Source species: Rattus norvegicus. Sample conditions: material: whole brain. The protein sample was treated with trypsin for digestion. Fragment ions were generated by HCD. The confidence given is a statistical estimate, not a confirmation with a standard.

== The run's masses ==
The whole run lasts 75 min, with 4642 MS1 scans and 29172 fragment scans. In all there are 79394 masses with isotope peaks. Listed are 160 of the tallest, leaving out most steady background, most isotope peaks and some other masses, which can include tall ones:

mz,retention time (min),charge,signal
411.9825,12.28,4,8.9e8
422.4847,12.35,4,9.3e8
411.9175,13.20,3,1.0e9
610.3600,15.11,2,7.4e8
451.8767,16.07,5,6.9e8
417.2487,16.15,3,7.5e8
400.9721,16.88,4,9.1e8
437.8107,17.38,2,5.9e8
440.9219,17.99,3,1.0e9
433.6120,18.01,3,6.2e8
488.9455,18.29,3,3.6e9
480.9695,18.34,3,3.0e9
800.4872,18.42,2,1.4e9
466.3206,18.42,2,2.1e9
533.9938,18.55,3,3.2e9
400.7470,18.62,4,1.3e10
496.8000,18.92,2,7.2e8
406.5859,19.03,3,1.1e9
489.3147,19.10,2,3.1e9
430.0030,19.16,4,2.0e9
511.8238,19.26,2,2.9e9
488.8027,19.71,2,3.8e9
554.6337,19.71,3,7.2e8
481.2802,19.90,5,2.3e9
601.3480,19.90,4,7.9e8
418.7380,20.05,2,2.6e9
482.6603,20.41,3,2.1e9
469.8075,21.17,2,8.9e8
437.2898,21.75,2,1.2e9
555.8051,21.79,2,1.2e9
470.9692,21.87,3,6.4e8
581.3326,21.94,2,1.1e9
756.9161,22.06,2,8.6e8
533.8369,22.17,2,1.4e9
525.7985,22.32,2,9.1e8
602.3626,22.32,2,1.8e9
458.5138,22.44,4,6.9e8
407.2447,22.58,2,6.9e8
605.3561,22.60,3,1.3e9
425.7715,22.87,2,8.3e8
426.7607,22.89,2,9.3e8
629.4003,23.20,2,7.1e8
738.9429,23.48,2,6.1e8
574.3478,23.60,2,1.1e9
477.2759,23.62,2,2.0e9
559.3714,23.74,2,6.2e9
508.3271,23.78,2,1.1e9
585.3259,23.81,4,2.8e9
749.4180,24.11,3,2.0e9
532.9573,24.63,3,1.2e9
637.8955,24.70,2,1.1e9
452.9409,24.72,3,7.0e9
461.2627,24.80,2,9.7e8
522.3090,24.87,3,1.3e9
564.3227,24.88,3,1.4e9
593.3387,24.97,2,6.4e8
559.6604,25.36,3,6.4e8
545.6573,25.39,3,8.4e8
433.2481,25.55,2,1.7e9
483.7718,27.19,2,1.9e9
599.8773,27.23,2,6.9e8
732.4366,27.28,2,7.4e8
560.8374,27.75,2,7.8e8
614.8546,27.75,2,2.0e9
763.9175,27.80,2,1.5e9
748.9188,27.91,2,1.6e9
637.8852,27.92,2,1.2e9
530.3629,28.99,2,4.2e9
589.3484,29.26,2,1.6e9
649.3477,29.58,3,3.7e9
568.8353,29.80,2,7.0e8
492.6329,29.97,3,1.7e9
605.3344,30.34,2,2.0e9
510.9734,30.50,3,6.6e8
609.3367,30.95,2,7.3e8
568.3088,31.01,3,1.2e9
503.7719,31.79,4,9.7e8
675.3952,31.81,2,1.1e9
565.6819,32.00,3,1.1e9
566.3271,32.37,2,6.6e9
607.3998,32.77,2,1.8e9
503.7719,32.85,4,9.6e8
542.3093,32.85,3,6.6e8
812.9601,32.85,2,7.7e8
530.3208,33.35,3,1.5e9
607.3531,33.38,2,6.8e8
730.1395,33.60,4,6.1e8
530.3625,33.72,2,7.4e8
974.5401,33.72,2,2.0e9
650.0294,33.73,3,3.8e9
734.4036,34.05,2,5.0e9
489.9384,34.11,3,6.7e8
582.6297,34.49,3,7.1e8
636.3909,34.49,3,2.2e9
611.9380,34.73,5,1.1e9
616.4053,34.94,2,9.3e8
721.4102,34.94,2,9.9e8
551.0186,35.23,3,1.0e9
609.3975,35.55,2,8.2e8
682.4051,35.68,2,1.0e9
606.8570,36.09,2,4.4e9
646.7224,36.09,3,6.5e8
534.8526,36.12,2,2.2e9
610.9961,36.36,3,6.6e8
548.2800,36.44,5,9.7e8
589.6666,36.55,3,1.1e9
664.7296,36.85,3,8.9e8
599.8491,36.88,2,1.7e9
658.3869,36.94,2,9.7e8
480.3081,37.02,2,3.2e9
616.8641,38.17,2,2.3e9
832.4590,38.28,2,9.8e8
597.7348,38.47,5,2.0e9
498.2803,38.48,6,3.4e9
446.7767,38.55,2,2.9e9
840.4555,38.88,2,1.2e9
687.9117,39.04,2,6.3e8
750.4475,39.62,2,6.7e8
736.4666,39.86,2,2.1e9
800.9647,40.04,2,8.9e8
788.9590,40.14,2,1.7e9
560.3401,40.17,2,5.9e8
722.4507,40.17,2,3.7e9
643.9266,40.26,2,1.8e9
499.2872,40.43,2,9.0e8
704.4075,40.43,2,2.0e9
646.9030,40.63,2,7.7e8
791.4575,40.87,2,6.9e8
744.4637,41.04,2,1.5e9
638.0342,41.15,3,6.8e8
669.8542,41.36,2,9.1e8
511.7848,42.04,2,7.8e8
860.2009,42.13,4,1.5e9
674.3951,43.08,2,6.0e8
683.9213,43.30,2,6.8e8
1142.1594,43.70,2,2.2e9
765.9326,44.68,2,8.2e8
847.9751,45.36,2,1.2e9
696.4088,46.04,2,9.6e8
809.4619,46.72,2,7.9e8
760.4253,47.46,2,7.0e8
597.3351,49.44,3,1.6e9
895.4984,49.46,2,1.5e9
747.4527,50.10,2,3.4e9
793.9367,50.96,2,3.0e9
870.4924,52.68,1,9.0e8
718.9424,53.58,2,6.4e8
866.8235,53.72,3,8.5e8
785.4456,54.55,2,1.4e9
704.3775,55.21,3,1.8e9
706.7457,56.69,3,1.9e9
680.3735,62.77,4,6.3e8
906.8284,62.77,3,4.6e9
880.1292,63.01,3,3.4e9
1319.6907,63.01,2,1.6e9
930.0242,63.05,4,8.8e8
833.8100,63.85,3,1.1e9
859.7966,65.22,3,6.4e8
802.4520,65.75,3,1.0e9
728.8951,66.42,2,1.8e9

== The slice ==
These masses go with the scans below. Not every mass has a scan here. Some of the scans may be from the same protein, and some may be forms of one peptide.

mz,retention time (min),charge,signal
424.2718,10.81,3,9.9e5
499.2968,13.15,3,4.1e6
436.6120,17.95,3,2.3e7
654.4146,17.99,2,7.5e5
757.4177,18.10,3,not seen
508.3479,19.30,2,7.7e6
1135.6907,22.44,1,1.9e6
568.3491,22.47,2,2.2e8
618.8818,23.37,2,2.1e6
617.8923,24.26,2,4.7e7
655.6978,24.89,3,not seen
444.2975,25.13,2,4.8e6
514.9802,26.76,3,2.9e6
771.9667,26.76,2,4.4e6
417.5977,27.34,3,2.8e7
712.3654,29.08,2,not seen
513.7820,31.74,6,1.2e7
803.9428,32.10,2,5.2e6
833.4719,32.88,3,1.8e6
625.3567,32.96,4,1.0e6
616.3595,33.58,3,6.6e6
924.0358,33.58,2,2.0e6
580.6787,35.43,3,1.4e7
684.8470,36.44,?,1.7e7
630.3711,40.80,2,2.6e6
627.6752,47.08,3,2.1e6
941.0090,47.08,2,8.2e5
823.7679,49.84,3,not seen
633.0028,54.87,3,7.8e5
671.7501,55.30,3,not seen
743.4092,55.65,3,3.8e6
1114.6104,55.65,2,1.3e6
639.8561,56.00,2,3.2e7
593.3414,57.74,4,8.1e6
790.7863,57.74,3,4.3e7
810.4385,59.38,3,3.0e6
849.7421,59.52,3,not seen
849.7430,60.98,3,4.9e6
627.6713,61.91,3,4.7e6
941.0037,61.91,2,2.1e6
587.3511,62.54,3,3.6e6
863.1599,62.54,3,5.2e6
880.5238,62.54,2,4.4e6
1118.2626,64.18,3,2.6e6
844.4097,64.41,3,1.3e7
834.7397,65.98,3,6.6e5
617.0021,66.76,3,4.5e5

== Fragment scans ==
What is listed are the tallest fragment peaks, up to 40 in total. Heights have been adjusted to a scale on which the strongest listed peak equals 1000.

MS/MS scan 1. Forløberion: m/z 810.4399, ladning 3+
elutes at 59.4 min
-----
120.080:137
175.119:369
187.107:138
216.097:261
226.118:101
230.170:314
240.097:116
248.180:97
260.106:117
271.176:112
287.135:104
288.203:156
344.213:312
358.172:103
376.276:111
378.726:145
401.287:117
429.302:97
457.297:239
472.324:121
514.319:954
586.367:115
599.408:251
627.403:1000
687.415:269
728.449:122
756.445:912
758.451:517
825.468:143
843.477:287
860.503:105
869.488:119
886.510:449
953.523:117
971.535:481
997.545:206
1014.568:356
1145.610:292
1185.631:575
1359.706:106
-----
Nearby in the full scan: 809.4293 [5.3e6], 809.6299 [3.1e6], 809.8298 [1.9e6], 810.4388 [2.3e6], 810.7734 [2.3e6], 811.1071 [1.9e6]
Rank 1: [+229.1629]-NLGIESQVDVMQQATNAILR 0.99
Peak annotations:
- y1, 175.119
- int(SQ), 216.097
- tag ion, 230.170
- int(MQ), 260.106
- y2-NH3, 271.176
- int(ATN), 287.135
- y2, 288.203
- b1, 344.213
- int(ATNA), 358.172
- y3, 401.287
- a2, 429.302
- b2, 457.297
- y4, 472.324
- b3, 514.319
- y5, 586.367
- a4, 599.408
- b4, 627.403
- y6, 687.415
- a5, 728.449
- b5, 756.445
- y7, 758.451
- b6-H2O, 825.468
- b6, 843.477
- y8-NH3, 869.488
- y8, 886.510
- b7-H2O, 953.523
- b7, 971.535
- y9-NH3, 997.545
- y9, 1014.568
- y10, 1145.610
- b9, 1185.631
- y12, 1359.706

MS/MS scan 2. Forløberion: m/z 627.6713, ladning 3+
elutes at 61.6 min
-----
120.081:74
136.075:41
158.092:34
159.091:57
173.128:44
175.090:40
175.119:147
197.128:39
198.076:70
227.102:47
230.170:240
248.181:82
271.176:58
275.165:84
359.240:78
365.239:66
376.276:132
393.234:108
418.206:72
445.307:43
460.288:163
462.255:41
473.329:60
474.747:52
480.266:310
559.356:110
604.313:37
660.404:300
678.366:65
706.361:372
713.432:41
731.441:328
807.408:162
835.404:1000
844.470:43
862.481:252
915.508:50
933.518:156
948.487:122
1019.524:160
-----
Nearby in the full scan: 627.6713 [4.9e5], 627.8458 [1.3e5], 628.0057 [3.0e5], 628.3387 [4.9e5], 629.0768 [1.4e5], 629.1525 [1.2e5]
Rank 1: [+229.1629]-YSPEEIAMATVTALR 0.99
Peak annotations:
- Imm-Y, 136.075
- y1-NH3, 158.092
- y1, 175.119
- int(PE), 227.102
- tag ion, 230.170
- y2-NH3, 271.176
- y3, 359.240
- a1, 365.239
- b1, 393.234
- y4, 460.288
- b2-H2O, 462.255
- b2, 480.266
- y5, 559.356
- y6, 660.404
- a4, 678.366
- b4, 706.361
- y7-H2O, 713.432
- y7, 731.441
- a5, 807.408
- b5, 835.404
- y8-H2O, 844.470
- y8, 862.481
- y9-H2O, 915.508
- y9, 933.518
- b6, 948.487
- b7, 1019.524

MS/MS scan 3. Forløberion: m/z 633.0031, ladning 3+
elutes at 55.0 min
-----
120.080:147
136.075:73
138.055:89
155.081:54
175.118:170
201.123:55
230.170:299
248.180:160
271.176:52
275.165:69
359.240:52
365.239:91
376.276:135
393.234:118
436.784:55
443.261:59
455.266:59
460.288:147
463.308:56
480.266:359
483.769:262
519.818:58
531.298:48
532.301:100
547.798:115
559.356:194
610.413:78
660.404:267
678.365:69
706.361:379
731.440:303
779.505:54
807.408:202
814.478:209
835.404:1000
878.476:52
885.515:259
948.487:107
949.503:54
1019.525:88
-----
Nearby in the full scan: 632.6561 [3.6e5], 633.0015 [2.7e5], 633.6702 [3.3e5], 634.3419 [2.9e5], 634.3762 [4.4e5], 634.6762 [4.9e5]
Compared with scan 2, this peptide measures about 16.00 Da heavier. Shared peaks include that scan's b6, b7, y1, y3, y4, y5, y6 and y7. Moved by the same mass: that scan's y8 to 878.476.
Rank 1: [+229.1629]-YSPEEIAM[+15.9949]ATVTALR 0.99
Peak annotations:
- Imm-Y, 136.075
- y1, 175.118
- int(TV), 201.123
- tag ion, 230.170
- y2-NH3, 271.176
- y3, 359.240
- a1, 365.239
- b1, 393.234
- y4-NH3, 443.261
- y4, 460.288
- b2, 480.266
- y5, 559.356
- y6, 660.404
- a4, 678.365
- b4, 706.361
- y7, 731.440
- a5, 807.408
- y8-CH4SO, 814.478
- b5, 835.404
- y8, 878.476
- y9-CH4SO, 885.515
- b6, 948.487
- b7, 1019.525

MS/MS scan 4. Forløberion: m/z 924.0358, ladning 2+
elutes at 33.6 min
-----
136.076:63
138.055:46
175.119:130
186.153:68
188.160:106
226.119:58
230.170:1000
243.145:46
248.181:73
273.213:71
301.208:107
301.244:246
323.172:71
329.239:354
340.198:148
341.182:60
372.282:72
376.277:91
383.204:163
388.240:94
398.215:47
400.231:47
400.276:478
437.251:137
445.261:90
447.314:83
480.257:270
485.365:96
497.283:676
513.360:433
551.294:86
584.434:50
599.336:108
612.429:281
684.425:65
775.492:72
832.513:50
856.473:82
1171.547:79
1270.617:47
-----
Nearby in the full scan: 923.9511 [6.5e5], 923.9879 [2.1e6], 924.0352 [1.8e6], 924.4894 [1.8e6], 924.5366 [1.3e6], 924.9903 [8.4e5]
Rank 1: [+229.1629]-ASGPGLGSLASSSVAK[+229.1629] 0.90
Peak annotations:
- tag ion, 230.170
- a1, 273.213
- b1, 301.208
- y1, 376.277
- b2, 388.240
- b3, 445.261
- y2, 447.314
- b5, 599.336
- b8, 856.473
Probably co-isolated: [+229.1629]-VALVYGQM[+15.9949]NEPPGAR [z=2] - y1 175.119, y4 400.231, b2 400.276, y5 497.283, b3 513.360, b4 612.429, b5 775.492, b6 832.513

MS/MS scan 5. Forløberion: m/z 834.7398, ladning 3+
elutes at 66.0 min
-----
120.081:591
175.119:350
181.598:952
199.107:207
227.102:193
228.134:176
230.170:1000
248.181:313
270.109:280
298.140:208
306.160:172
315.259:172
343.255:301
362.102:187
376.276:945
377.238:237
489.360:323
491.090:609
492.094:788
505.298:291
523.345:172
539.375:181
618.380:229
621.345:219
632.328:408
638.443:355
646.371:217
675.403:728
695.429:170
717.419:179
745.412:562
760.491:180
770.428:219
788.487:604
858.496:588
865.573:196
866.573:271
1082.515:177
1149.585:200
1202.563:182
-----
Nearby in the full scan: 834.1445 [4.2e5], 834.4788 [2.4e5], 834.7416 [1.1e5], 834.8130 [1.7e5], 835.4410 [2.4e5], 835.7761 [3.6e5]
Rank 1: [+229.1629]-FQLGIMDDAAEC[+57.0215]FENLLMR 0.99
Peak annotations:
- Imm-F, 120.081
- y1, 175.119
- tag ion, 230.170
- y2, 306.160
- int(MDD), 362.102
- b1, 377.238
- b2, 505.298
- b3, 618.380
- y5, 646.371
- b4, 675.403
- a5, 760.491
- b5, 788.487
- y8, 1082.515
- b8, 1149.585

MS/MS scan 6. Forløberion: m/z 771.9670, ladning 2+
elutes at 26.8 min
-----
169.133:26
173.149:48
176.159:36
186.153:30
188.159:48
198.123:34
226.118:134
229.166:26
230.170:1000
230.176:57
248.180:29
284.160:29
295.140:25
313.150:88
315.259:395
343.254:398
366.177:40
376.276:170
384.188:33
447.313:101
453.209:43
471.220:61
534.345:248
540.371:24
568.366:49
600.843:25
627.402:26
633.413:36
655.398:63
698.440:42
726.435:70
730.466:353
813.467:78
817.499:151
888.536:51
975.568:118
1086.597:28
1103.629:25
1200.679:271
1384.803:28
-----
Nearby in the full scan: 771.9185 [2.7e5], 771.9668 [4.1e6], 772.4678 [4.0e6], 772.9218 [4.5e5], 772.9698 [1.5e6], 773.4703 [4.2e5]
Rank 1: [+229.1629]-LPQSASPVSAK[+229.1629] 0.99
Peak annotations:
- int(PQ-CO), 198.123
- int(PQ), 226.118
- tag ion, 230.170
- int(SPV), 284.160
- int(PQS-H2O), 295.140
- int(PQS), 313.150
- a1, 315.259
- b1, 343.254
- y1, 376.276
- int(PQSA), 384.188
- y2, 447.313
- int(PQSAS), 471.220
- y3, 534.345
- a3, 540.371
- b3, 568.366
- y10(2+), 600.843
- a4, 627.402
- y4, 633.413
- b4, 655.398
- a5, 698.440
- b5, 726.435
- y5, 730.466
- b6, 813.467
- y6, 817.499
- y7, 888.536
- y8, 975.568
- y9-NH3, 1086.597
- y9, 1103.629
- y10, 1200.679

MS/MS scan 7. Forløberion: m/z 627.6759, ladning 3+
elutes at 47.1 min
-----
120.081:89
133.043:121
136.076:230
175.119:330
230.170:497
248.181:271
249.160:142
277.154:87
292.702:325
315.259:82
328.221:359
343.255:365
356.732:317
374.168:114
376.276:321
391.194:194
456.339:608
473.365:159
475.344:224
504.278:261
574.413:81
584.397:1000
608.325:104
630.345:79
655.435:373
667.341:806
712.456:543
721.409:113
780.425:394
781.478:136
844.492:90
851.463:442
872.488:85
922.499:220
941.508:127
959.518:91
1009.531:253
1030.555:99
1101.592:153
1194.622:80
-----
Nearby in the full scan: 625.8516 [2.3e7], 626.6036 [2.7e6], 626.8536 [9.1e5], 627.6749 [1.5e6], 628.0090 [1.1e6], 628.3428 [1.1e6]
Rank 1: [+229.1629]-LIQAGC[+57.0215]SAAIYLSER 0.99
Peak annotations:
- Imm-C(cam), 133.043
- Imm-Y, 136.076
- y1, 175.119
- tag ion, 230.170
- int(IY-CO), 249.160
- int(IY), 277.154
- a1, 315.259
- b1, 343.255
- y3-NH3, 374.168
- y3, 391.194
- b2, 456.339
- y4, 504.278
- b3, 584.397
- b4, 655.435
- y5, 667.341
- b5, 712.456
- y6, 780.425
- a6, 844.492
- y7, 851.463
- b6, 872.488
- y8, 922.499
- b7-H2O, 941.508
- b7, 959.518
- y9, 1009.531
- b8, 1030.555
- b9, 1101.592

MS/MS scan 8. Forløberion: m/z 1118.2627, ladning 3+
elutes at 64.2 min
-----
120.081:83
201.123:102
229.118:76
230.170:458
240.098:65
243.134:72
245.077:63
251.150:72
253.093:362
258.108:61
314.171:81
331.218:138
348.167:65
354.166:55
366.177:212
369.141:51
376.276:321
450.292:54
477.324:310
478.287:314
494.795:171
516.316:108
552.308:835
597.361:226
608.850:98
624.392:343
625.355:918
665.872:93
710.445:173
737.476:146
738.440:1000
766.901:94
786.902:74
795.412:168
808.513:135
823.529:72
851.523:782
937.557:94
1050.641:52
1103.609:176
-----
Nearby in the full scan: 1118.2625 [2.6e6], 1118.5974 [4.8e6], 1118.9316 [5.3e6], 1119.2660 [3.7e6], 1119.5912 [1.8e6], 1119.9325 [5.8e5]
Rank 1: [+229.1629]-TFFILHDINSDGVLDEQELEALFTK[+229.1629] 0.99
Peak annotations:
- Imm-F, 120.081
- int(DI-CO), 201.123
- int(DI), 229.118
- tag ion, 230.170
- int(EQ-H2O), 240.098
- int(EL), 243.134
- int(DE), 245.077
- int(LH), 251.150
- int(HD), 253.093
- int(EQ), 258.108
- int(LEA), 314.171
- b1, 331.218
- int(LHD), 366.177
- y1, 376.276
- a2, 450.292
- y2, 477.324
- b2, 478.287
- b6(2+), 494.795
- b7(2+), 552.308
- a3, 597.361
- b8(2+), 608.850
- y3, 624.392
- b3, 625.355
- b9(2+), 665.872
- a4, 710.445
- y4, 737.476
- b4, 738.440
- b11(2+), 766.901
- b12-NH3(2+), 786.902
- b12(2+), 795.412
- y5, 808.513
- a5, 823.529
- b5, 851.523
- y6, 937.557
- y7, 1050.641
- b7, 1103.609

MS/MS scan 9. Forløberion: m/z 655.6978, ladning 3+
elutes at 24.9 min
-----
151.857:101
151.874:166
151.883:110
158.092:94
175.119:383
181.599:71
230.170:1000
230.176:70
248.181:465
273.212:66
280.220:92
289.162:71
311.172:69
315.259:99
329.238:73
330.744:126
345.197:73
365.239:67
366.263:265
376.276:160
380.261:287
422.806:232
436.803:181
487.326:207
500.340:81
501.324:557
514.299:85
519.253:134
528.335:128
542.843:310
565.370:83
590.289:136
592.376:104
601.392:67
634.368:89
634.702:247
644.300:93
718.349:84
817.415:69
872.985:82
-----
Rank 1: [+229.1629]-K[+229.1629]TALEM[+15.9949]VQAAGTDR 0.99
Peak annotations:
- y1-NH3, 158.092
- y1, 175.119
- tag ion, 230.170
- b3(2+), 380.261
- b4(2+), 436.803
- b5(2+), 501.324
- y5, 519.253
- y6, 590.289
- precursor-CH4SO(3+), 634.368
- y7, 718.349
- y8, 817.415

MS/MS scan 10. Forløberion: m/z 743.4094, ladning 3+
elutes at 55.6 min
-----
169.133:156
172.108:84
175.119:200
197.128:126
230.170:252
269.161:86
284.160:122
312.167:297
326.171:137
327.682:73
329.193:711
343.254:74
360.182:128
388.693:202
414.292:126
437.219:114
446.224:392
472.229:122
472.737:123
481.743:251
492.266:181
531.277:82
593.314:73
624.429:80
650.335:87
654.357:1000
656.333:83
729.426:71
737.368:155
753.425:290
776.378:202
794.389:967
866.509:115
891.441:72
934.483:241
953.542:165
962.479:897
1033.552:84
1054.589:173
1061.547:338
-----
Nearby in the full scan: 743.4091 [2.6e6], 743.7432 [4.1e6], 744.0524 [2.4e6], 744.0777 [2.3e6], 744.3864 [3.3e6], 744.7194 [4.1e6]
Rank 1: [+229.1629]-FDTGSGPAVLTSLVPVEPGR 0.99
Peak annotations:
- int(VP-CO), 169.133
- y1, 175.119
- int(VP), 197.128
- tag ion, 230.170
- y3-NH3, 312.167
- int(PVE), 326.171
- y6(2+), 327.682
- y3, 329.193
- b2, 492.266
- b3, 593.314
- b4, 650.335
- y6, 654.357
- b5, 737.368
- y7, 753.425
- b6-H2O, 776.378
- b6, 794.389
- y8, 866.509
- b7, 891.441
- a8, 934.483
- y9, 953.542
- b8, 962.479
- a9, 1033.552
- y10, 1054.589
- b9, 1061.547

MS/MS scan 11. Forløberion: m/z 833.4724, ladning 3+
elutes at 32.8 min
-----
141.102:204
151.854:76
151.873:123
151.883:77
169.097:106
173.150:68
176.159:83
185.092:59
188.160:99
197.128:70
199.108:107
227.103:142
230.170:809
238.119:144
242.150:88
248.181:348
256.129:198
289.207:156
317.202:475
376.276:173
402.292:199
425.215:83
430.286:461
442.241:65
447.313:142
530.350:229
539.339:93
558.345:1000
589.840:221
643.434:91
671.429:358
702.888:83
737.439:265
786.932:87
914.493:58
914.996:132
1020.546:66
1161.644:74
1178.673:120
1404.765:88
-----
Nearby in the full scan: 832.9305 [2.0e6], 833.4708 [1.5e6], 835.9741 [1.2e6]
Rank 1: [+229.1629]-SLQLPASPAPEPSTRPTYK[+229.1629] 0.99
Peak annotations:
- int(PA-CO), 141.102
- int(PA), 169.097
- int(SP), 185.092
- int(PT), 199.108
- int(PE), 227.103
- tag ion, 230.170
- int(PAS-H2O), 238.119
- int(LQ), 242.150
- int(PAS), 256.129
- a1, 289.207
- b1, 317.202
- y1, 376.276
- a2, 402.292
- b2, 430.286
- int(PSTR), 442.241
- a3, 530.350
- y2, 539.339
- b3, 558.345
- y8(2+), 589.840
- a4, 643.434
- b4, 671.429
- y10(2+), 702.888
- y4, 737.439
- y12(2+), 786.932
- y15(2+), 914.493
- y8-NH3, 1161.644
- y8, 1178.673
- y10, 1404.765

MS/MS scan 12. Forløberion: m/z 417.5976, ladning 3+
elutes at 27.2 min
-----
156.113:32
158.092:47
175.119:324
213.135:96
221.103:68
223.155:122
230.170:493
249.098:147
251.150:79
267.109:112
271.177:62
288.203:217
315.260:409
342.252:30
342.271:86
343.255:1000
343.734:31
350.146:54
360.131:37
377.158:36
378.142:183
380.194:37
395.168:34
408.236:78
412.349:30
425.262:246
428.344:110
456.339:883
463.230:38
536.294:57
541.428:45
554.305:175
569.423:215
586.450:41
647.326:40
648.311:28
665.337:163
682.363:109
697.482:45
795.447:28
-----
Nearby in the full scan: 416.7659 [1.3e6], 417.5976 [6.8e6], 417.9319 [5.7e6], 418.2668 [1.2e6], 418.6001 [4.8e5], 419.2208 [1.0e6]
Rank 1: [+229.1629]-ILLQEHIR 0.99
Peak annotations:
- y1-NH3, 158.092
- y1, 175.119
- y3(2+), 213.135
- int(HI-CO), 223.155
- tag ion, 230.170
- int(EH-H2O), 249.098
- int(HI), 251.150
- int(EH), 267.109
- y2-NH3, 271.177
- y2, 288.203
- a1, 315.260
- b1, 343.255
- int(QEH-H2O), 377.158
- int(EHI), 380.194
- int(QEH), 395.168
- y3-NH3, 408.236
- y3, 425.262
- a2, 428.344
- b2, 456.339
- y4-H2O, 536.294
- a3, 541.428
- y4, 554.305
- b3, 569.423
- y5-NH3, 665.337
- y5, 682.363
- b4, 697.482
- y6, 795.447

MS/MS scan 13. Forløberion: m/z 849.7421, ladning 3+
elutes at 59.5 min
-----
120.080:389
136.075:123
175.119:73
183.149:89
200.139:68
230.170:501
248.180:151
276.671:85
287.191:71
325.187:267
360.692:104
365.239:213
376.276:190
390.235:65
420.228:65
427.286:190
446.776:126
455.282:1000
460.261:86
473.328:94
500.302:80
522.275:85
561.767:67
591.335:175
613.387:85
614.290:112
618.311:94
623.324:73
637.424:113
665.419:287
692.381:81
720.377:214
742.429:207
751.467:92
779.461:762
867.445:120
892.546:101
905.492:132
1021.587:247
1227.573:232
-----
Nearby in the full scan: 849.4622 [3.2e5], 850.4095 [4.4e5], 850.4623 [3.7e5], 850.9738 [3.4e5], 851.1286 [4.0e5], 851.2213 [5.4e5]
Rank 1: [+229.1629]-MEQM[+15.9949]LGAFQSDLSSISC[+57.0215]EIR 0.55; or [+229.1629]-GGGQC[+57.0215]C[+57.0215]RGQDSPSREFYK[+229.1629] 0.05; or [+229.1629]-M[+15.9949]EQMLGAFQSDLSSISC[+57.0215]EIR 0.05; or anything else 0.35
Peak annotations (best match):
- Imm-F, 120.080
- y1, 175.119
- tag ion, 230.170
- b3, 618.311

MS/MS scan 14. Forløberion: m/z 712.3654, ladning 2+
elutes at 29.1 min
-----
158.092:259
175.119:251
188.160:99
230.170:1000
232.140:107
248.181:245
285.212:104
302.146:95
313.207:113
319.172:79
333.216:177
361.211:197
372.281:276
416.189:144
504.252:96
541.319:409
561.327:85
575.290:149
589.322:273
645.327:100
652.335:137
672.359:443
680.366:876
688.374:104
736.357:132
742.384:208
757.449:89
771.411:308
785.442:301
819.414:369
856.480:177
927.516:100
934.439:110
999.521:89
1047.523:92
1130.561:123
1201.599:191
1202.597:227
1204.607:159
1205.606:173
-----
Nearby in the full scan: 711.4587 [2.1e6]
Rank 1: [+229.1629]-M[+15.9949]IDMLAANSGR 0.80; or [+229.1629]-MIDM[+15.9949]LAANSGR 0.15
The doubt is over which residue is modified.
Peak annotations (best match):
- y1-NH3, 158.092
- y1, 175.119
- tag ion, 230.170
- y2, 232.140
- y3-NH3, 302.146
- y3, 319.172
- y4-NH3, 416.189
- y5, 504.252
- b3-CH4SO, 541.319
- y6, 575.290
- b4-CH4SO, 672.359
- precursor-CH4SO(2+), 680.366
- y7, 688.374
- b4, 736.357
- b5-CH4SO, 785.442
- y8, 819.414
- b6-CH4SO, 856.480
- b7-CH4SO, 927.516
- y9, 934.439
- y10, 1047.523

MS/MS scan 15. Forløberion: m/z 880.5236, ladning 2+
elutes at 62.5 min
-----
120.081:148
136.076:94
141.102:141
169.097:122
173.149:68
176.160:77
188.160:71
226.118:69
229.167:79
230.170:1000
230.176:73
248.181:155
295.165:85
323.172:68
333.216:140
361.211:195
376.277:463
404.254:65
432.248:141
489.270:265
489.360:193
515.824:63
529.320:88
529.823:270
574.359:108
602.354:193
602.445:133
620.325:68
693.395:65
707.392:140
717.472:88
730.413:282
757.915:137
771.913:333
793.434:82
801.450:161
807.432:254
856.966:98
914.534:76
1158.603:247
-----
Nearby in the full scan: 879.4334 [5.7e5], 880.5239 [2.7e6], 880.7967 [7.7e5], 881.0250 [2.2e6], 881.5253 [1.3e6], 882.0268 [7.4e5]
Rank 1: [+229.1629]-MAGLQALEDIIK[+229.1629] 0.99
Peak annotations:
- tag ion, 230.170
- a1, 333.216
- b1, 361.211
- y1, 376.277
- a2, 404.254
- b2, 432.248
- b3, 489.270
- y2, 489.360
- y7(2+), 515.824
- a4, 574.359
- b4, 602.354
- y3, 602.445
- y4, 717.472
- b5, 730.413
- b6, 801.450
- b7, 914.534
- b9, 1158.603

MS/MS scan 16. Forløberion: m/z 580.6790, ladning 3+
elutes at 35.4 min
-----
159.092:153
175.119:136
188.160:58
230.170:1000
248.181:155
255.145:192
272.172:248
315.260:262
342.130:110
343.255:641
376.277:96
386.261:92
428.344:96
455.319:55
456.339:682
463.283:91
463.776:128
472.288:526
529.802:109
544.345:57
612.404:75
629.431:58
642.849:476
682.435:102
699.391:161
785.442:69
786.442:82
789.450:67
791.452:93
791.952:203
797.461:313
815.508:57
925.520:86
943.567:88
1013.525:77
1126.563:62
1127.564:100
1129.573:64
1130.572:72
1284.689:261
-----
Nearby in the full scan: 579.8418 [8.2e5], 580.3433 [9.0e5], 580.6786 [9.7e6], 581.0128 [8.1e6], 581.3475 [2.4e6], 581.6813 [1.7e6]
Rank 1: [+229.1629]-LLPEDQWK[+229.1629]PR 0.99
Peak annotations:
- Imm-W, 159.092
- y1, 175.119
- tag ion, 230.170
- y2-NH3, 255.145
- y2, 272.172
- a1, 315.260
- int(PED), 342.130
- b1, 343.255
- a2, 428.344
- int(K[+229.1629]P), 455.319
- b2, 456.339
- y5-NH3(2+), 463.776
- y5(2+), 472.288
- y6(2+), 529.802
- int(WK[+229.1629]), 544.345
- y3-NH3, 612.404
- y3, 629.431
- y8(2+), 642.849
- b4, 682.435
- y9(2+), 699.391
- b5, 797.461
- y4, 815.508
- b6, 925.520
- y5, 943.567
- int(PEDQWK[+229.1629]), 1013.525
- y8, 1284.689

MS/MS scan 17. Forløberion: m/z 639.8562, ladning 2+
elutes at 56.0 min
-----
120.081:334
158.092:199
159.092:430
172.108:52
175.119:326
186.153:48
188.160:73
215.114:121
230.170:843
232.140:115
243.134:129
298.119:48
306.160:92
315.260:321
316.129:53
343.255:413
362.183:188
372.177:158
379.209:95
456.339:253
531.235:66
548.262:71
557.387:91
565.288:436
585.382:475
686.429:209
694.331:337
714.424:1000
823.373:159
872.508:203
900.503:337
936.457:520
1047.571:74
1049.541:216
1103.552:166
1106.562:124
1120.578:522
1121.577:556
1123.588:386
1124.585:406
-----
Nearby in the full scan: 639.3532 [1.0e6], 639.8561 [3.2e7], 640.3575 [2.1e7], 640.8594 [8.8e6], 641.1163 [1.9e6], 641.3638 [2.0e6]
Rank 1: [+229.1629]-ILEEWFGR 0.99
Peak annotations:
- Imm-F, 120.081
- y1-NH3, 158.092
- Imm-W, 159.092
- y1, 175.119
- y2-NH3, 215.114
- tag ion, 230.170
- y2, 232.140
- int(LE), 243.134
- int(EW-H2O), 298.119
- a1, 315.260
- int(EW), 316.129
- b1, 343.255
- y3-NH3, 362.183
- int(LEE), 372.177
- y3, 379.209
- b2, 456.339
- y4-NH3, 548.262
- a3, 557.387
- y4, 565.288
- b3, 585.382
- a4, 686.429
- y5, 694.331
- b4, 714.424
- y6, 823.373
- a5, 872.508
- b5, 900.503
- y7, 936.457
- b6, 1047.571

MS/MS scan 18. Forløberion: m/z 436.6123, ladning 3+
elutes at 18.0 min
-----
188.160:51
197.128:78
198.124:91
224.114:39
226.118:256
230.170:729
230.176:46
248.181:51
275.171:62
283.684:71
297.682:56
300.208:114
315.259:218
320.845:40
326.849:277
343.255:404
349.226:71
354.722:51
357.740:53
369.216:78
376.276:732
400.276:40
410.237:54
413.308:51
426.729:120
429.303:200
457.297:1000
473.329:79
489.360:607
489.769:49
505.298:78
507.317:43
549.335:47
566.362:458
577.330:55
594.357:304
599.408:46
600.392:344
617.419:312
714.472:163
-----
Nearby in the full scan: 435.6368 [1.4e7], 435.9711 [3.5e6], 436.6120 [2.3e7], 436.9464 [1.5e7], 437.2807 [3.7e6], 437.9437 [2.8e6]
Rank 1: [+229.1629]-INHPQIK[+229.1629] 0.99
Peak annotations:
- int(PQ-CO), 198.124
- int(PQ), 226.118
- tag ion, 230.170
- b3(2+), 297.682
- a1, 315.259
- b1, 343.255
- y4-NH3(2+), 349.226
- y4(2+), 357.740
- y1, 376.276
- b5(2+), 410.237
- a2, 429.303
- b2, 457.297
- y2, 489.360
- a3, 566.362
- b3-NH3, 577.330
- b3, 594.357
- y3-H2O, 599.408
- y3-NH3, 600.392
- y3, 617.419
- y4, 714.472

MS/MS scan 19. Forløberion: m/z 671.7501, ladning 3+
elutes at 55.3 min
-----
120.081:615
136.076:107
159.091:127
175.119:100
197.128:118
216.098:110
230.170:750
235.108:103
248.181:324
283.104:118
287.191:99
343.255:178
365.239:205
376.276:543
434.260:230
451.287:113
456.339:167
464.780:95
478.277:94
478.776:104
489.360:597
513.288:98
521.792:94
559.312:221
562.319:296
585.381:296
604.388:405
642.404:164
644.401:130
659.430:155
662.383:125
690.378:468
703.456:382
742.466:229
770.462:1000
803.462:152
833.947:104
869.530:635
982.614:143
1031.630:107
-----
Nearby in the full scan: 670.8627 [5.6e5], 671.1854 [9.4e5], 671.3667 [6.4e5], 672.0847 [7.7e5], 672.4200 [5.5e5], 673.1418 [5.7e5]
Rank 1: [+229.1629]-ILEGQVITGGIVDLK[+229.1629] 0.99
Peak annotations:
- int(TGG), 216.098
- tag ion, 230.170
- b1, 343.255
- y1, 376.276
- b2, 456.339
- y2, 489.360
- b3, 585.381
- y3, 604.388
- b4, 642.404
- y4, 703.456
- a5, 742.466
- b5, 770.462
- b6, 869.530
- b7, 982.614
- y8, 1031.630

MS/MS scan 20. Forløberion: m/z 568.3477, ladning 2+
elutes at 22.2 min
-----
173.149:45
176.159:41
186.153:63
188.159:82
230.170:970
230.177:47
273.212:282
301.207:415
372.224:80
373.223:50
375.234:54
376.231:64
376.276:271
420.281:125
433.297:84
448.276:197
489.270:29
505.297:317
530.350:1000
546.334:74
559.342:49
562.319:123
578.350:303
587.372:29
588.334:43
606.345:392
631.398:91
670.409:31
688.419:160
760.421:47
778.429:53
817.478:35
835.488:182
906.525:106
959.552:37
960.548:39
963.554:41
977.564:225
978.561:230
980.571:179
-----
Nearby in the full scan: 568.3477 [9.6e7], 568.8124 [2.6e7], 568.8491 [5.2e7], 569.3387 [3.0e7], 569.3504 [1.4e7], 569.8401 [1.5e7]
Rank 1: [+229.1629]-AFGTPGK[+229.1629] 0.99
Peak annotations:
- tag ion, 230.170
- a1, 273.212
- b1, 301.207
- y1, 376.276
- a2, 420.281
- y2, 433.297
- b2, 448.276
- b3, 505.297
- y3, 530.350
- precursor-H2O(2+), 559.342
- a4, 578.350
- b4-H2O, 588.334
- b4, 606.345
- y4, 631.398
- y5-H2O, 670.409
- y5, 688.419
- b6, 760.421
- y6-H2O, 817.478
- y6, 835.488

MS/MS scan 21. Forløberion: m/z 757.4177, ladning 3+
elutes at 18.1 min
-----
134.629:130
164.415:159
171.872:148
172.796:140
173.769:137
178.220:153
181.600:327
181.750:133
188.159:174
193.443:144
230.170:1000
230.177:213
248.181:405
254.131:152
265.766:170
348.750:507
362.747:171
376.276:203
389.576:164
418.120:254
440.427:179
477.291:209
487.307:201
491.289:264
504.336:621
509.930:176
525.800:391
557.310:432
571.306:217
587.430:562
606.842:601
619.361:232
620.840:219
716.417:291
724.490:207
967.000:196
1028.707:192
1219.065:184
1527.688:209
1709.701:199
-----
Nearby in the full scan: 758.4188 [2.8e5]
Rank 1: [+229.1629]-K[+229.1629]HPC[+57.0215]C[+57.0215]VLSNPDQK[+229.1629] 0.99
Peak annotations:
- tag ion, 230.170
- b2(2+), 362.747
- y1, 376.276
- int(PC[+57.0215]C[+57.0215]), 418.120
- y2-NH3, 487.307
- b4(2+), 491.289
- y2, 504.336
- b5(2+), 571.306
- b1, 587.430
- y3, 619.361
- b6(2+), 620.840
- y4, 716.417
- b2, 724.490

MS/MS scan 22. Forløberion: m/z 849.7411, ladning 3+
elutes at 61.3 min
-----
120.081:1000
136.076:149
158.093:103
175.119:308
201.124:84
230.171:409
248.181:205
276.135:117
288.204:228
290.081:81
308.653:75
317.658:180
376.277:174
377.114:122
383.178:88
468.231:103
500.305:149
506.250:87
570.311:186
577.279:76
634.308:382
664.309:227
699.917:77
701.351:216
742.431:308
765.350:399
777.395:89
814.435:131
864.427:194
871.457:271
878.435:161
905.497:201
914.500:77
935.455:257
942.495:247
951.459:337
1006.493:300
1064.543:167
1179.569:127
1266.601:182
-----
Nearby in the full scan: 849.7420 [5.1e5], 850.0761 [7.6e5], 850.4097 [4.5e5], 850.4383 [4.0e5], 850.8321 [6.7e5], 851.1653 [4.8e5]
Rank 1: [+229.1629]-M[+15.9949]EQMLGAFQSDLSSISC[+57.0215]EIR 0.99
Peak annotations:
- Imm-F, 120.081
- y1-NH3, 158.093
- y1, 175.119
- int(LS), 201.124
- tag ion, 230.171
- int(FQ), 276.135
- y2, 288.204
- int(C[+57.0215]E), 290.081
- int(SC[+57.0215]E), 377.114
- b2, 506.250
- b3-CH4SO, 570.311
- y4, 577.279
- b3, 634.308
- y5, 664.309
- b4-CH4SO, 701.351
- b4, 765.350
- y6, 777.395
- b5-CH4SO, 814.435
- y7, 864.427
- b6-CH4SO, 871.457
- b5, 878.435
- b6, 935.455
- b7-CH4SO, 942.495
- y8, 951.459
- b7, 1006.493
- y9, 1064.543
- y10, 1179.569
- y11, 1266.601

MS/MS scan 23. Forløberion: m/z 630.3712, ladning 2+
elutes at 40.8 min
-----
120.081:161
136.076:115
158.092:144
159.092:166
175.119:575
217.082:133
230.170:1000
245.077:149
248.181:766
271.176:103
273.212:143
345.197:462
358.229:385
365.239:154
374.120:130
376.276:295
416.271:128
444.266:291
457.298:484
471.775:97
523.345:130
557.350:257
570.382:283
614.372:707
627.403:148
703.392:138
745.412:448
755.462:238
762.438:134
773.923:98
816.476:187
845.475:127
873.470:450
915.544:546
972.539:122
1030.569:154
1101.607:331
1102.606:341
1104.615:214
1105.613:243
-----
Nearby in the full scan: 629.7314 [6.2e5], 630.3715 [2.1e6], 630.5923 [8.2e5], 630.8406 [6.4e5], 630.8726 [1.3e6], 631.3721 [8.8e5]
Rank 1: [+229.1629]-DVLGMQVLR 0.99
Peak annotations:
- y1-NH3, 158.092
- y1, 175.119
- tag ion, 230.170
- y2-NH3, 271.176
- b1, 345.197
- a2, 416.271
- b2, 444.266
- b3, 557.350
- b4, 614.372
- y6, 703.392
- b5, 745.412
- y7, 816.476
- a6, 845.475
- b6, 873.470
- y8, 915.544
- b7, 972.539

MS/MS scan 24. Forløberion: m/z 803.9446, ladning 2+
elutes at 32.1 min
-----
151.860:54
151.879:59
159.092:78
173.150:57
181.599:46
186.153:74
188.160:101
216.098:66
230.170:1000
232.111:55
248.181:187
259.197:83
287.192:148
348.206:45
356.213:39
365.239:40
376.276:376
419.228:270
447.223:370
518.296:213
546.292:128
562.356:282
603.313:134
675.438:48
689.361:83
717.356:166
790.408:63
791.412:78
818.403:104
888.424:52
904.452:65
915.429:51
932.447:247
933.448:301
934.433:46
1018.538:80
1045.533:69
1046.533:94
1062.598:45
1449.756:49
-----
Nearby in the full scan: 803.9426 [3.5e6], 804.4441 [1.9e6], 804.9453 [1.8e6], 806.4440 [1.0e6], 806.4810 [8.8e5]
Rank 1: [+229.1629]-GC[+57.0215]VGNTNIWK[+229.1629] 0.99
Peak annotations:
- Imm-W, 159.092
- int(NT), 216.098
- tag ion, 230.170
- a1, 259.197
- b1, 287.192
- y1, 376.276
- a2, 419.228
- b2, 447.223
- a3, 518.296
- b3, 546.292
- y2, 562.356
- b4, 603.313
- y3, 675.438
- a5, 689.361
- b5, 717.356
- a6, 790.408
- b6, 818.403
- a7, 904.452
- b7-NH3, 915.429
- b7, 932.447
- b8, 1045.533

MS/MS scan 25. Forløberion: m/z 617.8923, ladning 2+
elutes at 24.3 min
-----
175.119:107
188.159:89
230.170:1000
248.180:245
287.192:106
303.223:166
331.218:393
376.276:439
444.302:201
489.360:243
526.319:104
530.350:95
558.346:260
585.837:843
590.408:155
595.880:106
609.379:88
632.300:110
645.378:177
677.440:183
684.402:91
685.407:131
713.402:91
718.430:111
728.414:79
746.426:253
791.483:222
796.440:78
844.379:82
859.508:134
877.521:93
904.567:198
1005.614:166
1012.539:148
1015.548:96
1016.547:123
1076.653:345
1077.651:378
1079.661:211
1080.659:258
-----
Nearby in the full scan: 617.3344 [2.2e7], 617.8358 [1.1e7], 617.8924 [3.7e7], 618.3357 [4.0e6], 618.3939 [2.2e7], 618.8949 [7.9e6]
Rank 1: [+229.1629]-TLNSTLK[+229.1629] 0.80; or [+229.1629]-TINSTLK[+229.1629] 0.20
Leucine and isoleucine cannot be told apart here.
Peak annotations (best match):
- tag ion, 230.170
- a1, 303.223
- b1, 331.218
- y1, 376.276
- b2, 444.302
- y2, 489.360
- a3, 530.350
- b3, 558.346
- y3, 590.408
- precursor-NH3(2+), 609.379
- b4, 645.378
- y4, 677.440
- a5, 718.430
- b5-H2O, 728.414
- b5, 746.426
- y5, 791.483
- b6, 859.508
- y6, 904.567

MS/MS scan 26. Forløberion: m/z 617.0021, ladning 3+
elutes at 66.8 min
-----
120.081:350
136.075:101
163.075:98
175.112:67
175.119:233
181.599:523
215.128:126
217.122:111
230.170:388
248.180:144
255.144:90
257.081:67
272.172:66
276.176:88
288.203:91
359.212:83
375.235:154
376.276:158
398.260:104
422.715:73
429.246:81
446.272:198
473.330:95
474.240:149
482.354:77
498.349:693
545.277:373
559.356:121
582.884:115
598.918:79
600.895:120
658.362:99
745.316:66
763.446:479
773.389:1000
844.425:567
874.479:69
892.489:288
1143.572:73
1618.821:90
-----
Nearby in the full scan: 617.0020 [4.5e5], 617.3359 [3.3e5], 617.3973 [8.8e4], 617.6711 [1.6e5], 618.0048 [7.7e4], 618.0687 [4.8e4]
Rank 1: [+229.1629]-EDALDALEGFLASLR 0.99
Peak annotations:
- Imm-F, 120.081
- y1, 175.119
- y4-NH3(2+), 215.128
- tag ion, 230.170
- y2, 288.203
- b1, 359.212
- y3, 375.235
- y4-NH3, 429.246
- y4, 446.272
- b2, 474.240
- b3, 545.277
- y5, 559.356
- b4, 658.362
- y7, 763.446
- b5, 773.389
- b6, 844.425
- y8-H2O, 874.479
- y8, 892.489
- b9, 1143.572

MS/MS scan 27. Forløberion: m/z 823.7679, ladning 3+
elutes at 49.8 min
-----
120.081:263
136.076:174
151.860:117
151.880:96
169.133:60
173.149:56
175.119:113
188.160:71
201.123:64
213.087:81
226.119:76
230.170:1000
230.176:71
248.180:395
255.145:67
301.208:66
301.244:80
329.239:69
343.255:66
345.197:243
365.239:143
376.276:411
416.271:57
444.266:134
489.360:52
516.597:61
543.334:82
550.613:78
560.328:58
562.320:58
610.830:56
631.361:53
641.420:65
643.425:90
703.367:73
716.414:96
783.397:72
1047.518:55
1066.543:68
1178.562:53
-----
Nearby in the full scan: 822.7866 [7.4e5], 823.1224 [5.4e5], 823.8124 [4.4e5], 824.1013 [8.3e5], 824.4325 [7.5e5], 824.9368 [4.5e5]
Rank 1: [+229.1629]-DVVC[+57.0215]YLSLMETGRPQDK[+229.1629] 0.90
Peak annotations:
- Imm-Y, 136.076
- tag ion, 230.170
- b1, 345.197
- y1, 376.276
- a2, 416.271
- b2, 444.266
- b3, 543.334
- b4, 703.367
- y4, 716.414
- b16(2+), 1047.518
- b7, 1066.543

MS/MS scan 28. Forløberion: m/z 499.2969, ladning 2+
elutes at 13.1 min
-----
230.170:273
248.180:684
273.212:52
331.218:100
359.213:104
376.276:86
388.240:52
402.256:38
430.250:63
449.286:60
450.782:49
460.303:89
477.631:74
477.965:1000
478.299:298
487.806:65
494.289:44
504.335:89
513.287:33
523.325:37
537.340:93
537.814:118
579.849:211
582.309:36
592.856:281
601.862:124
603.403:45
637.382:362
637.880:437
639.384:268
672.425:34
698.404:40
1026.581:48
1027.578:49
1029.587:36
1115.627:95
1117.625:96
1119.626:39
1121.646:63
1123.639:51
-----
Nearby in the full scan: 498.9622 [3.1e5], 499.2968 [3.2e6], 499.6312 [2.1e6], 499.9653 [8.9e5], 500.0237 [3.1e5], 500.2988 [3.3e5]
Rank 1: not identified

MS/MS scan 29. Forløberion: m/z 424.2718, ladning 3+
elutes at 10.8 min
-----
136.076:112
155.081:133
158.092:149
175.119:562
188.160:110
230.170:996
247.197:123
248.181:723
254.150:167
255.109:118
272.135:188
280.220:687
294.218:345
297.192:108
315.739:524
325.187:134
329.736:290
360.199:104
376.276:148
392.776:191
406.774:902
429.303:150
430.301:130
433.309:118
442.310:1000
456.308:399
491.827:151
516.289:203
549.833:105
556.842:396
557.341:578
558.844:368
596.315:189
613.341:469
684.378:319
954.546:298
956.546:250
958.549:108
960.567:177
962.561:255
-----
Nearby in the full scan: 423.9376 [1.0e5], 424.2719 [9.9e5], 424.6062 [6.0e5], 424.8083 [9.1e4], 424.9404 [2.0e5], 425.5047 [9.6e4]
Rank 1: [+229.1629]-K[+229.1629]APGVANR 0.99
Peak annotations:
- y1-NH3, 158.092
- y1, 175.119
- tag ion, 230.170
- int(PGV), 254.150
- y2-NH3, 272.135
- b1(2+), 294.218
- int(APGV), 325.187
- b2(2+), 329.736
- y3, 360.199
- b4(2+), 406.774
- b5(2+), 456.308
- b6(2+), 491.827
- y5, 516.289
- y6-NH3, 596.315
- y6, 613.341
- y7, 684.378

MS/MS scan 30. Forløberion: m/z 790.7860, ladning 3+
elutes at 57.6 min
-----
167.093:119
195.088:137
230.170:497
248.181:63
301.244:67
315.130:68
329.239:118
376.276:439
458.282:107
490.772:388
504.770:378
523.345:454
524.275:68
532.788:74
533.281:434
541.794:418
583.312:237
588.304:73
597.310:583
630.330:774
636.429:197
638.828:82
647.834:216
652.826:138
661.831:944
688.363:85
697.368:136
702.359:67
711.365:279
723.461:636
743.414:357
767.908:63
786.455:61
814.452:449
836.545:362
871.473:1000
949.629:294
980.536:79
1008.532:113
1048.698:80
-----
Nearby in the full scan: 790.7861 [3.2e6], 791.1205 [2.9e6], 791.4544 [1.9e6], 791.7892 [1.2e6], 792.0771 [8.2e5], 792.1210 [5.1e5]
Rank 1: [+229.1629]-VEGDLAGHGQEVLISLFK[+229.1629] 0.99
Peak annotations:
- int(GH-CO), 167.093
- int(GH), 195.088
- tag ion, 230.170
- a1, 301.244
- int(GQE), 315.130
- b1, 329.239
- y1, 376.276
- b2, 458.282
- b8(2+), 504.770
- y2, 523.345
- b9-H2O(2+), 524.275
- b9(2+), 533.281
- b10-H2O(2+), 588.304
- b10(2+), 597.310
- b4, 630.330
- y3, 636.429
- b11-H2O(2+), 652.826
- b11(2+), 661.831
- b12-H2O(2+), 702.359
- b12(2+), 711.365
- y4, 723.461
- b5, 743.414
- b13(2+), 767.908
- a6, 786.455
- b6, 814.452
- y5, 836.545
- b7, 871.473
- y6, 949.629
- a8, 980.536
- b8, 1008.532
- y7, 1048.698

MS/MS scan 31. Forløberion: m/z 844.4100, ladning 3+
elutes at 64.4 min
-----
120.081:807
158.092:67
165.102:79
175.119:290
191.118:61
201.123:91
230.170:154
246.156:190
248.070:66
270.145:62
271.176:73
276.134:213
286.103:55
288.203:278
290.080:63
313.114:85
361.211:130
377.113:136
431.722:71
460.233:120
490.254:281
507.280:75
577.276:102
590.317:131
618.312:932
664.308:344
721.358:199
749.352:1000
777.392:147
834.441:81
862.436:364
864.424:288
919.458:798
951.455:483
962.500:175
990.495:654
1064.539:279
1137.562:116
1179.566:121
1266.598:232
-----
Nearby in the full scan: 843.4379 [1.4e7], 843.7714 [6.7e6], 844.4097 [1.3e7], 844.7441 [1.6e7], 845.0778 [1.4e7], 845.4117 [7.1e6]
Relative to scan 22, the neutral mass is about 15.99 Da lighter. The peaks in common include that scan's y4, y5, y6, y7, y8, y9, y10 and y11. Shifted by that mass: scan 22's b2 to 490.254, b3 to 618.312, b4 to 749.352, b5 to 862.436, b6 to 919.458.
Rank 1: [+229.1629]-MEQMLGAFQSDLSSISC[+57.0215]EIR 0.99
Peak annotations:
- Imm-F, 120.081
- y1-NH3, 158.092
- y1, 175.119
- int(LS), 201.123
- tag ion, 230.170
- int(SC[+57.0215]), 248.070
- y2-NH3, 271.176
- int(FQ), 276.134
- y2, 288.203
- int(C[+57.0215]E), 290.080
- b1, 361.211
- int(SC[+57.0215]E), 377.113
- b2, 490.254
- y4, 577.276
- a3, 590.317
- b3, 618.312
- y5, 664.308
- a4, 721.358
- b4, 749.352
- y6, 777.392
- a5, 834.441
- b5, 862.436
- y7, 864.424
- b6, 919.458
- y8, 951.455
- a7, 962.500
- b7, 990.495
- y9, 1064.539
- b8, 1137.562
- y10, 1179.566
- y11, 1266.598

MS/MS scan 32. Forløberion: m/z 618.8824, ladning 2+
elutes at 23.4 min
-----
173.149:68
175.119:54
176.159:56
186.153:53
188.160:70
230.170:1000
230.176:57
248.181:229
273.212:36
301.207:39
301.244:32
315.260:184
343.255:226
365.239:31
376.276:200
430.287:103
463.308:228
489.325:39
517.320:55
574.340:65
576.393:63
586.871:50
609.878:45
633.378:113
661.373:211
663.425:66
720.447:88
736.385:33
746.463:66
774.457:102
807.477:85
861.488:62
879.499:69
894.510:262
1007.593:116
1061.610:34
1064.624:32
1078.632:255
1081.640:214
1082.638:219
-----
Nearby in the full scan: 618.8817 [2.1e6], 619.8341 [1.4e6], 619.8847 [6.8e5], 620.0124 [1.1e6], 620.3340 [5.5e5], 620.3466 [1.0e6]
Rank 1: [+229.1629]-LSSGSISK[+229.1629] 0.99
Peak annotations:
- tag ion, 230.170
- a1, 315.260
- b1, 343.255
- y1, 376.276
- b2, 430.287
- y2, 463.308
- a3, 489.325
- b3, 517.320
- b4, 574.340
- y3, 576.393
- precursor-H2O(2+), 609.878
- a5, 633.378
- b5, 661.373
- y4, 663.425
- y5, 720.447
- a6, 746.463
- b6, 774.457
- y6, 807.477
- b7, 861.488
- y7, 894.510

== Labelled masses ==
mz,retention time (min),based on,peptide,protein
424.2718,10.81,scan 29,[+229.1629]-K[+229.1629]APGVANR,Cxadr
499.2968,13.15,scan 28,unassigned,-
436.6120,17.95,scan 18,[+229.1629]-INHPQIK[+229.1629],Ipcef1
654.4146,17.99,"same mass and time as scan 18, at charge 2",[+229.1629]-INHPQIK[+229.1629],Ipcef1
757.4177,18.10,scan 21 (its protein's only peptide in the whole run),[+229.1629]-K[+229.1629]HPC[+57.0215]C[+57.0215]VLSNPDQK[+229.1629],Nfib (rests on one peptide)
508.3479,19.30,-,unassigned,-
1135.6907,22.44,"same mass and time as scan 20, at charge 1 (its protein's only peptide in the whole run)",[+229.1629]-AFGTPGK[+229.1629],Slc38a3 (rests on one peptide)
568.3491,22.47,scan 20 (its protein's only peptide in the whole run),[+229.1629]-AFGTPGK[+229.1629],Slc38a3 (rests on one peptide)
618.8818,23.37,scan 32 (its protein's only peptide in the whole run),[+229.1629]-LSSGSISK[+229.1629],Spg11 (rests on one peptide)
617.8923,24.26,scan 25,[+229.1629]-TLNSTLK[+229.1629] (I or L uncertain),Ipcef1
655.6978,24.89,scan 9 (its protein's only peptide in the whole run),[+229.1629]-K[+229.1629]TALEM[+15.9949]VQAAGTDR,Polr1d (rests on one peptide)
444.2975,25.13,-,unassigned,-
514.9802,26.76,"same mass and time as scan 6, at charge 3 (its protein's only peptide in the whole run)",[+229.1629]-LPQSASPVSAK[+229.1629],Hdac6 (rests on one peptide)
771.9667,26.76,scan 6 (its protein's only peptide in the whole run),[+229.1629]-LPQSASPVSAK[+229.1629],Hdac6 (rests on one peptide)
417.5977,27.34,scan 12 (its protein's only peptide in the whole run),[+229.1629]-ILLQEHIR,Atl2 (rests on one peptide)
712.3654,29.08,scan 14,[+229.1629]-M[+15.9949]IDMLAANSGR (site uncertain),Ddx46
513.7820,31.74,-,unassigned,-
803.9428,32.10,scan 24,[+229.1629]-GC[+57.0215]VGNTNIWK[+229.1629],Grin1
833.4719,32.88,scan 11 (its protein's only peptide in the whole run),[+229.1629]-SLQLPASPAPEPSTRPTYK[+229.1629],Plekha6 (rests on one peptide)
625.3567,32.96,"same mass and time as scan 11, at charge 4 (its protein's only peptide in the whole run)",[+229.1629]-SLQLPASPAPEPSTRPTYK[+229.1629],Plekha6 (rests on one peptide)
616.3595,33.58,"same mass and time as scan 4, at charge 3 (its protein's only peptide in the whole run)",[+229.1629]-ASGPGLGSLASSSVAK[+229.1629],Amer2 (rests on one peptide)
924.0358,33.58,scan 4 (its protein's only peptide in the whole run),[+229.1629]-ASGPGLGSLASSSVAK[+229.1629],Amer2 (rests on one peptide)
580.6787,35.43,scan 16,[+229.1629]-LLPEDQWK[+229.1629]PR,Dis3l2
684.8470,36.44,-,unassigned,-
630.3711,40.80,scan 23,[+229.1629]-DVLGMQVLR,Glod4
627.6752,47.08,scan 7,[+229.1629]-LIQAGC[+57.0215]SAAIYLSER,Coq7
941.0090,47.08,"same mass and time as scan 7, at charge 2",[+229.1629]-LIQAGC[+57.0215]SAAIYLSER,Coq7
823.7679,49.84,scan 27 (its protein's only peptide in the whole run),[+229.1629]-DVVC[+57.0215]YLSLMETGRPQDK[+229.1629],Dgkg (rests on one peptide)
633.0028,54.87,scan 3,[+229.1629]-YSPEEIAM[+15.9949]ATVTALR,Aldoc
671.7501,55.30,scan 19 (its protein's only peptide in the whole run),[+229.1629]-ILEGQVITGGIVDLK[+229.1629],Macf1 (rests on one peptide)
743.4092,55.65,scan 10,[+229.1629]-FDTGSGPAVLTSLVPVEPGR,Agrn
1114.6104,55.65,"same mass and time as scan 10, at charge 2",[+229.1629]-FDTGSGPAVLTSLVPVEPGR,Agrn
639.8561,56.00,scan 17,[+229.1629]-ILEEWFGR,Dis3l2
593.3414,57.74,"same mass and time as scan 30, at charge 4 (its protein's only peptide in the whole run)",[+229.1629]-VEGDLAGHGQEVLISLFK[+229.1629],Mb (rests on one peptide)
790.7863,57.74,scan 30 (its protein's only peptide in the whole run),[+229.1629]-VEGDLAGHGQEVLISLFK[+229.1629],Mb (rests on one peptide)
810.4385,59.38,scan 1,[+229.1629]-NLGIESQVDVMQQATNAILR,Ddx46
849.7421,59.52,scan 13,[+229.1629]-MEQM[+15.9949]LGAFQSDLSSISC[+57.0215]EIR (uncertain),"Vps52, if the peptide is right"
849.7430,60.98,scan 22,[+229.1629]-M[+15.9949]EQMLGAFQSDLSSISC[+57.0215]EIR,Vps52
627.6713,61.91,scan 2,[+229.1629]-YSPEEIAMATVTALR,Aldoc
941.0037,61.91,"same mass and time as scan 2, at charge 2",[+229.1629]-YSPEEIAMATVTALR,Aldoc
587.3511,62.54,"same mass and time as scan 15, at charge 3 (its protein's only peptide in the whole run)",[+229.1629]-MAGLQALEDIIK[+229.1629],Heatr5b (rests on one peptide)
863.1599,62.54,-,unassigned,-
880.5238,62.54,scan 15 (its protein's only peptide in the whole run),[+229.1629]-MAGLQALEDIIK[+229.1629],Heatr5b (rests on one peptide)
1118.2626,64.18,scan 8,[+229.1629]-TFFILHDINSDGVLDEQELEALFTK[+229.1629],Nucb1
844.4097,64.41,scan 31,[+229.1629]-MEQMLGAFQSDLSSISC[+57.0215]EIR,Vps52
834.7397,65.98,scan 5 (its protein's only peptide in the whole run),[+229.1629]-FQLGIMDDAAEC[+57.0215]FENLLMR,Usp54 (rests on one peptide)
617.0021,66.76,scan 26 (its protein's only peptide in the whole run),[+229.1629]-EDALDALEGFLASLR,Syne2 (rests on one peptide)

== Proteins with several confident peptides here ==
- Scans 1 and 14: 2 peptides of Probable ATP-dependent RNA helicase DDX46 (Ddx46, Q62780). These scans cover residues 506-516 and 864-883 of its 1032 residues.
- Scans 16 and 17: 2 peptides of DIS3-like exonuclease 2 (Dis3l2, A0A0G2K6W6). These scans cover residues 115-124 and 488-495 of its 890 residues.
- Scans 18 and 25: 2 peptides of Interactor protein for cytohesin exchange factors 1 (Ipcef1, Q80VL0). These scans cover residues 82-88 and 334-340 of its 406 residues.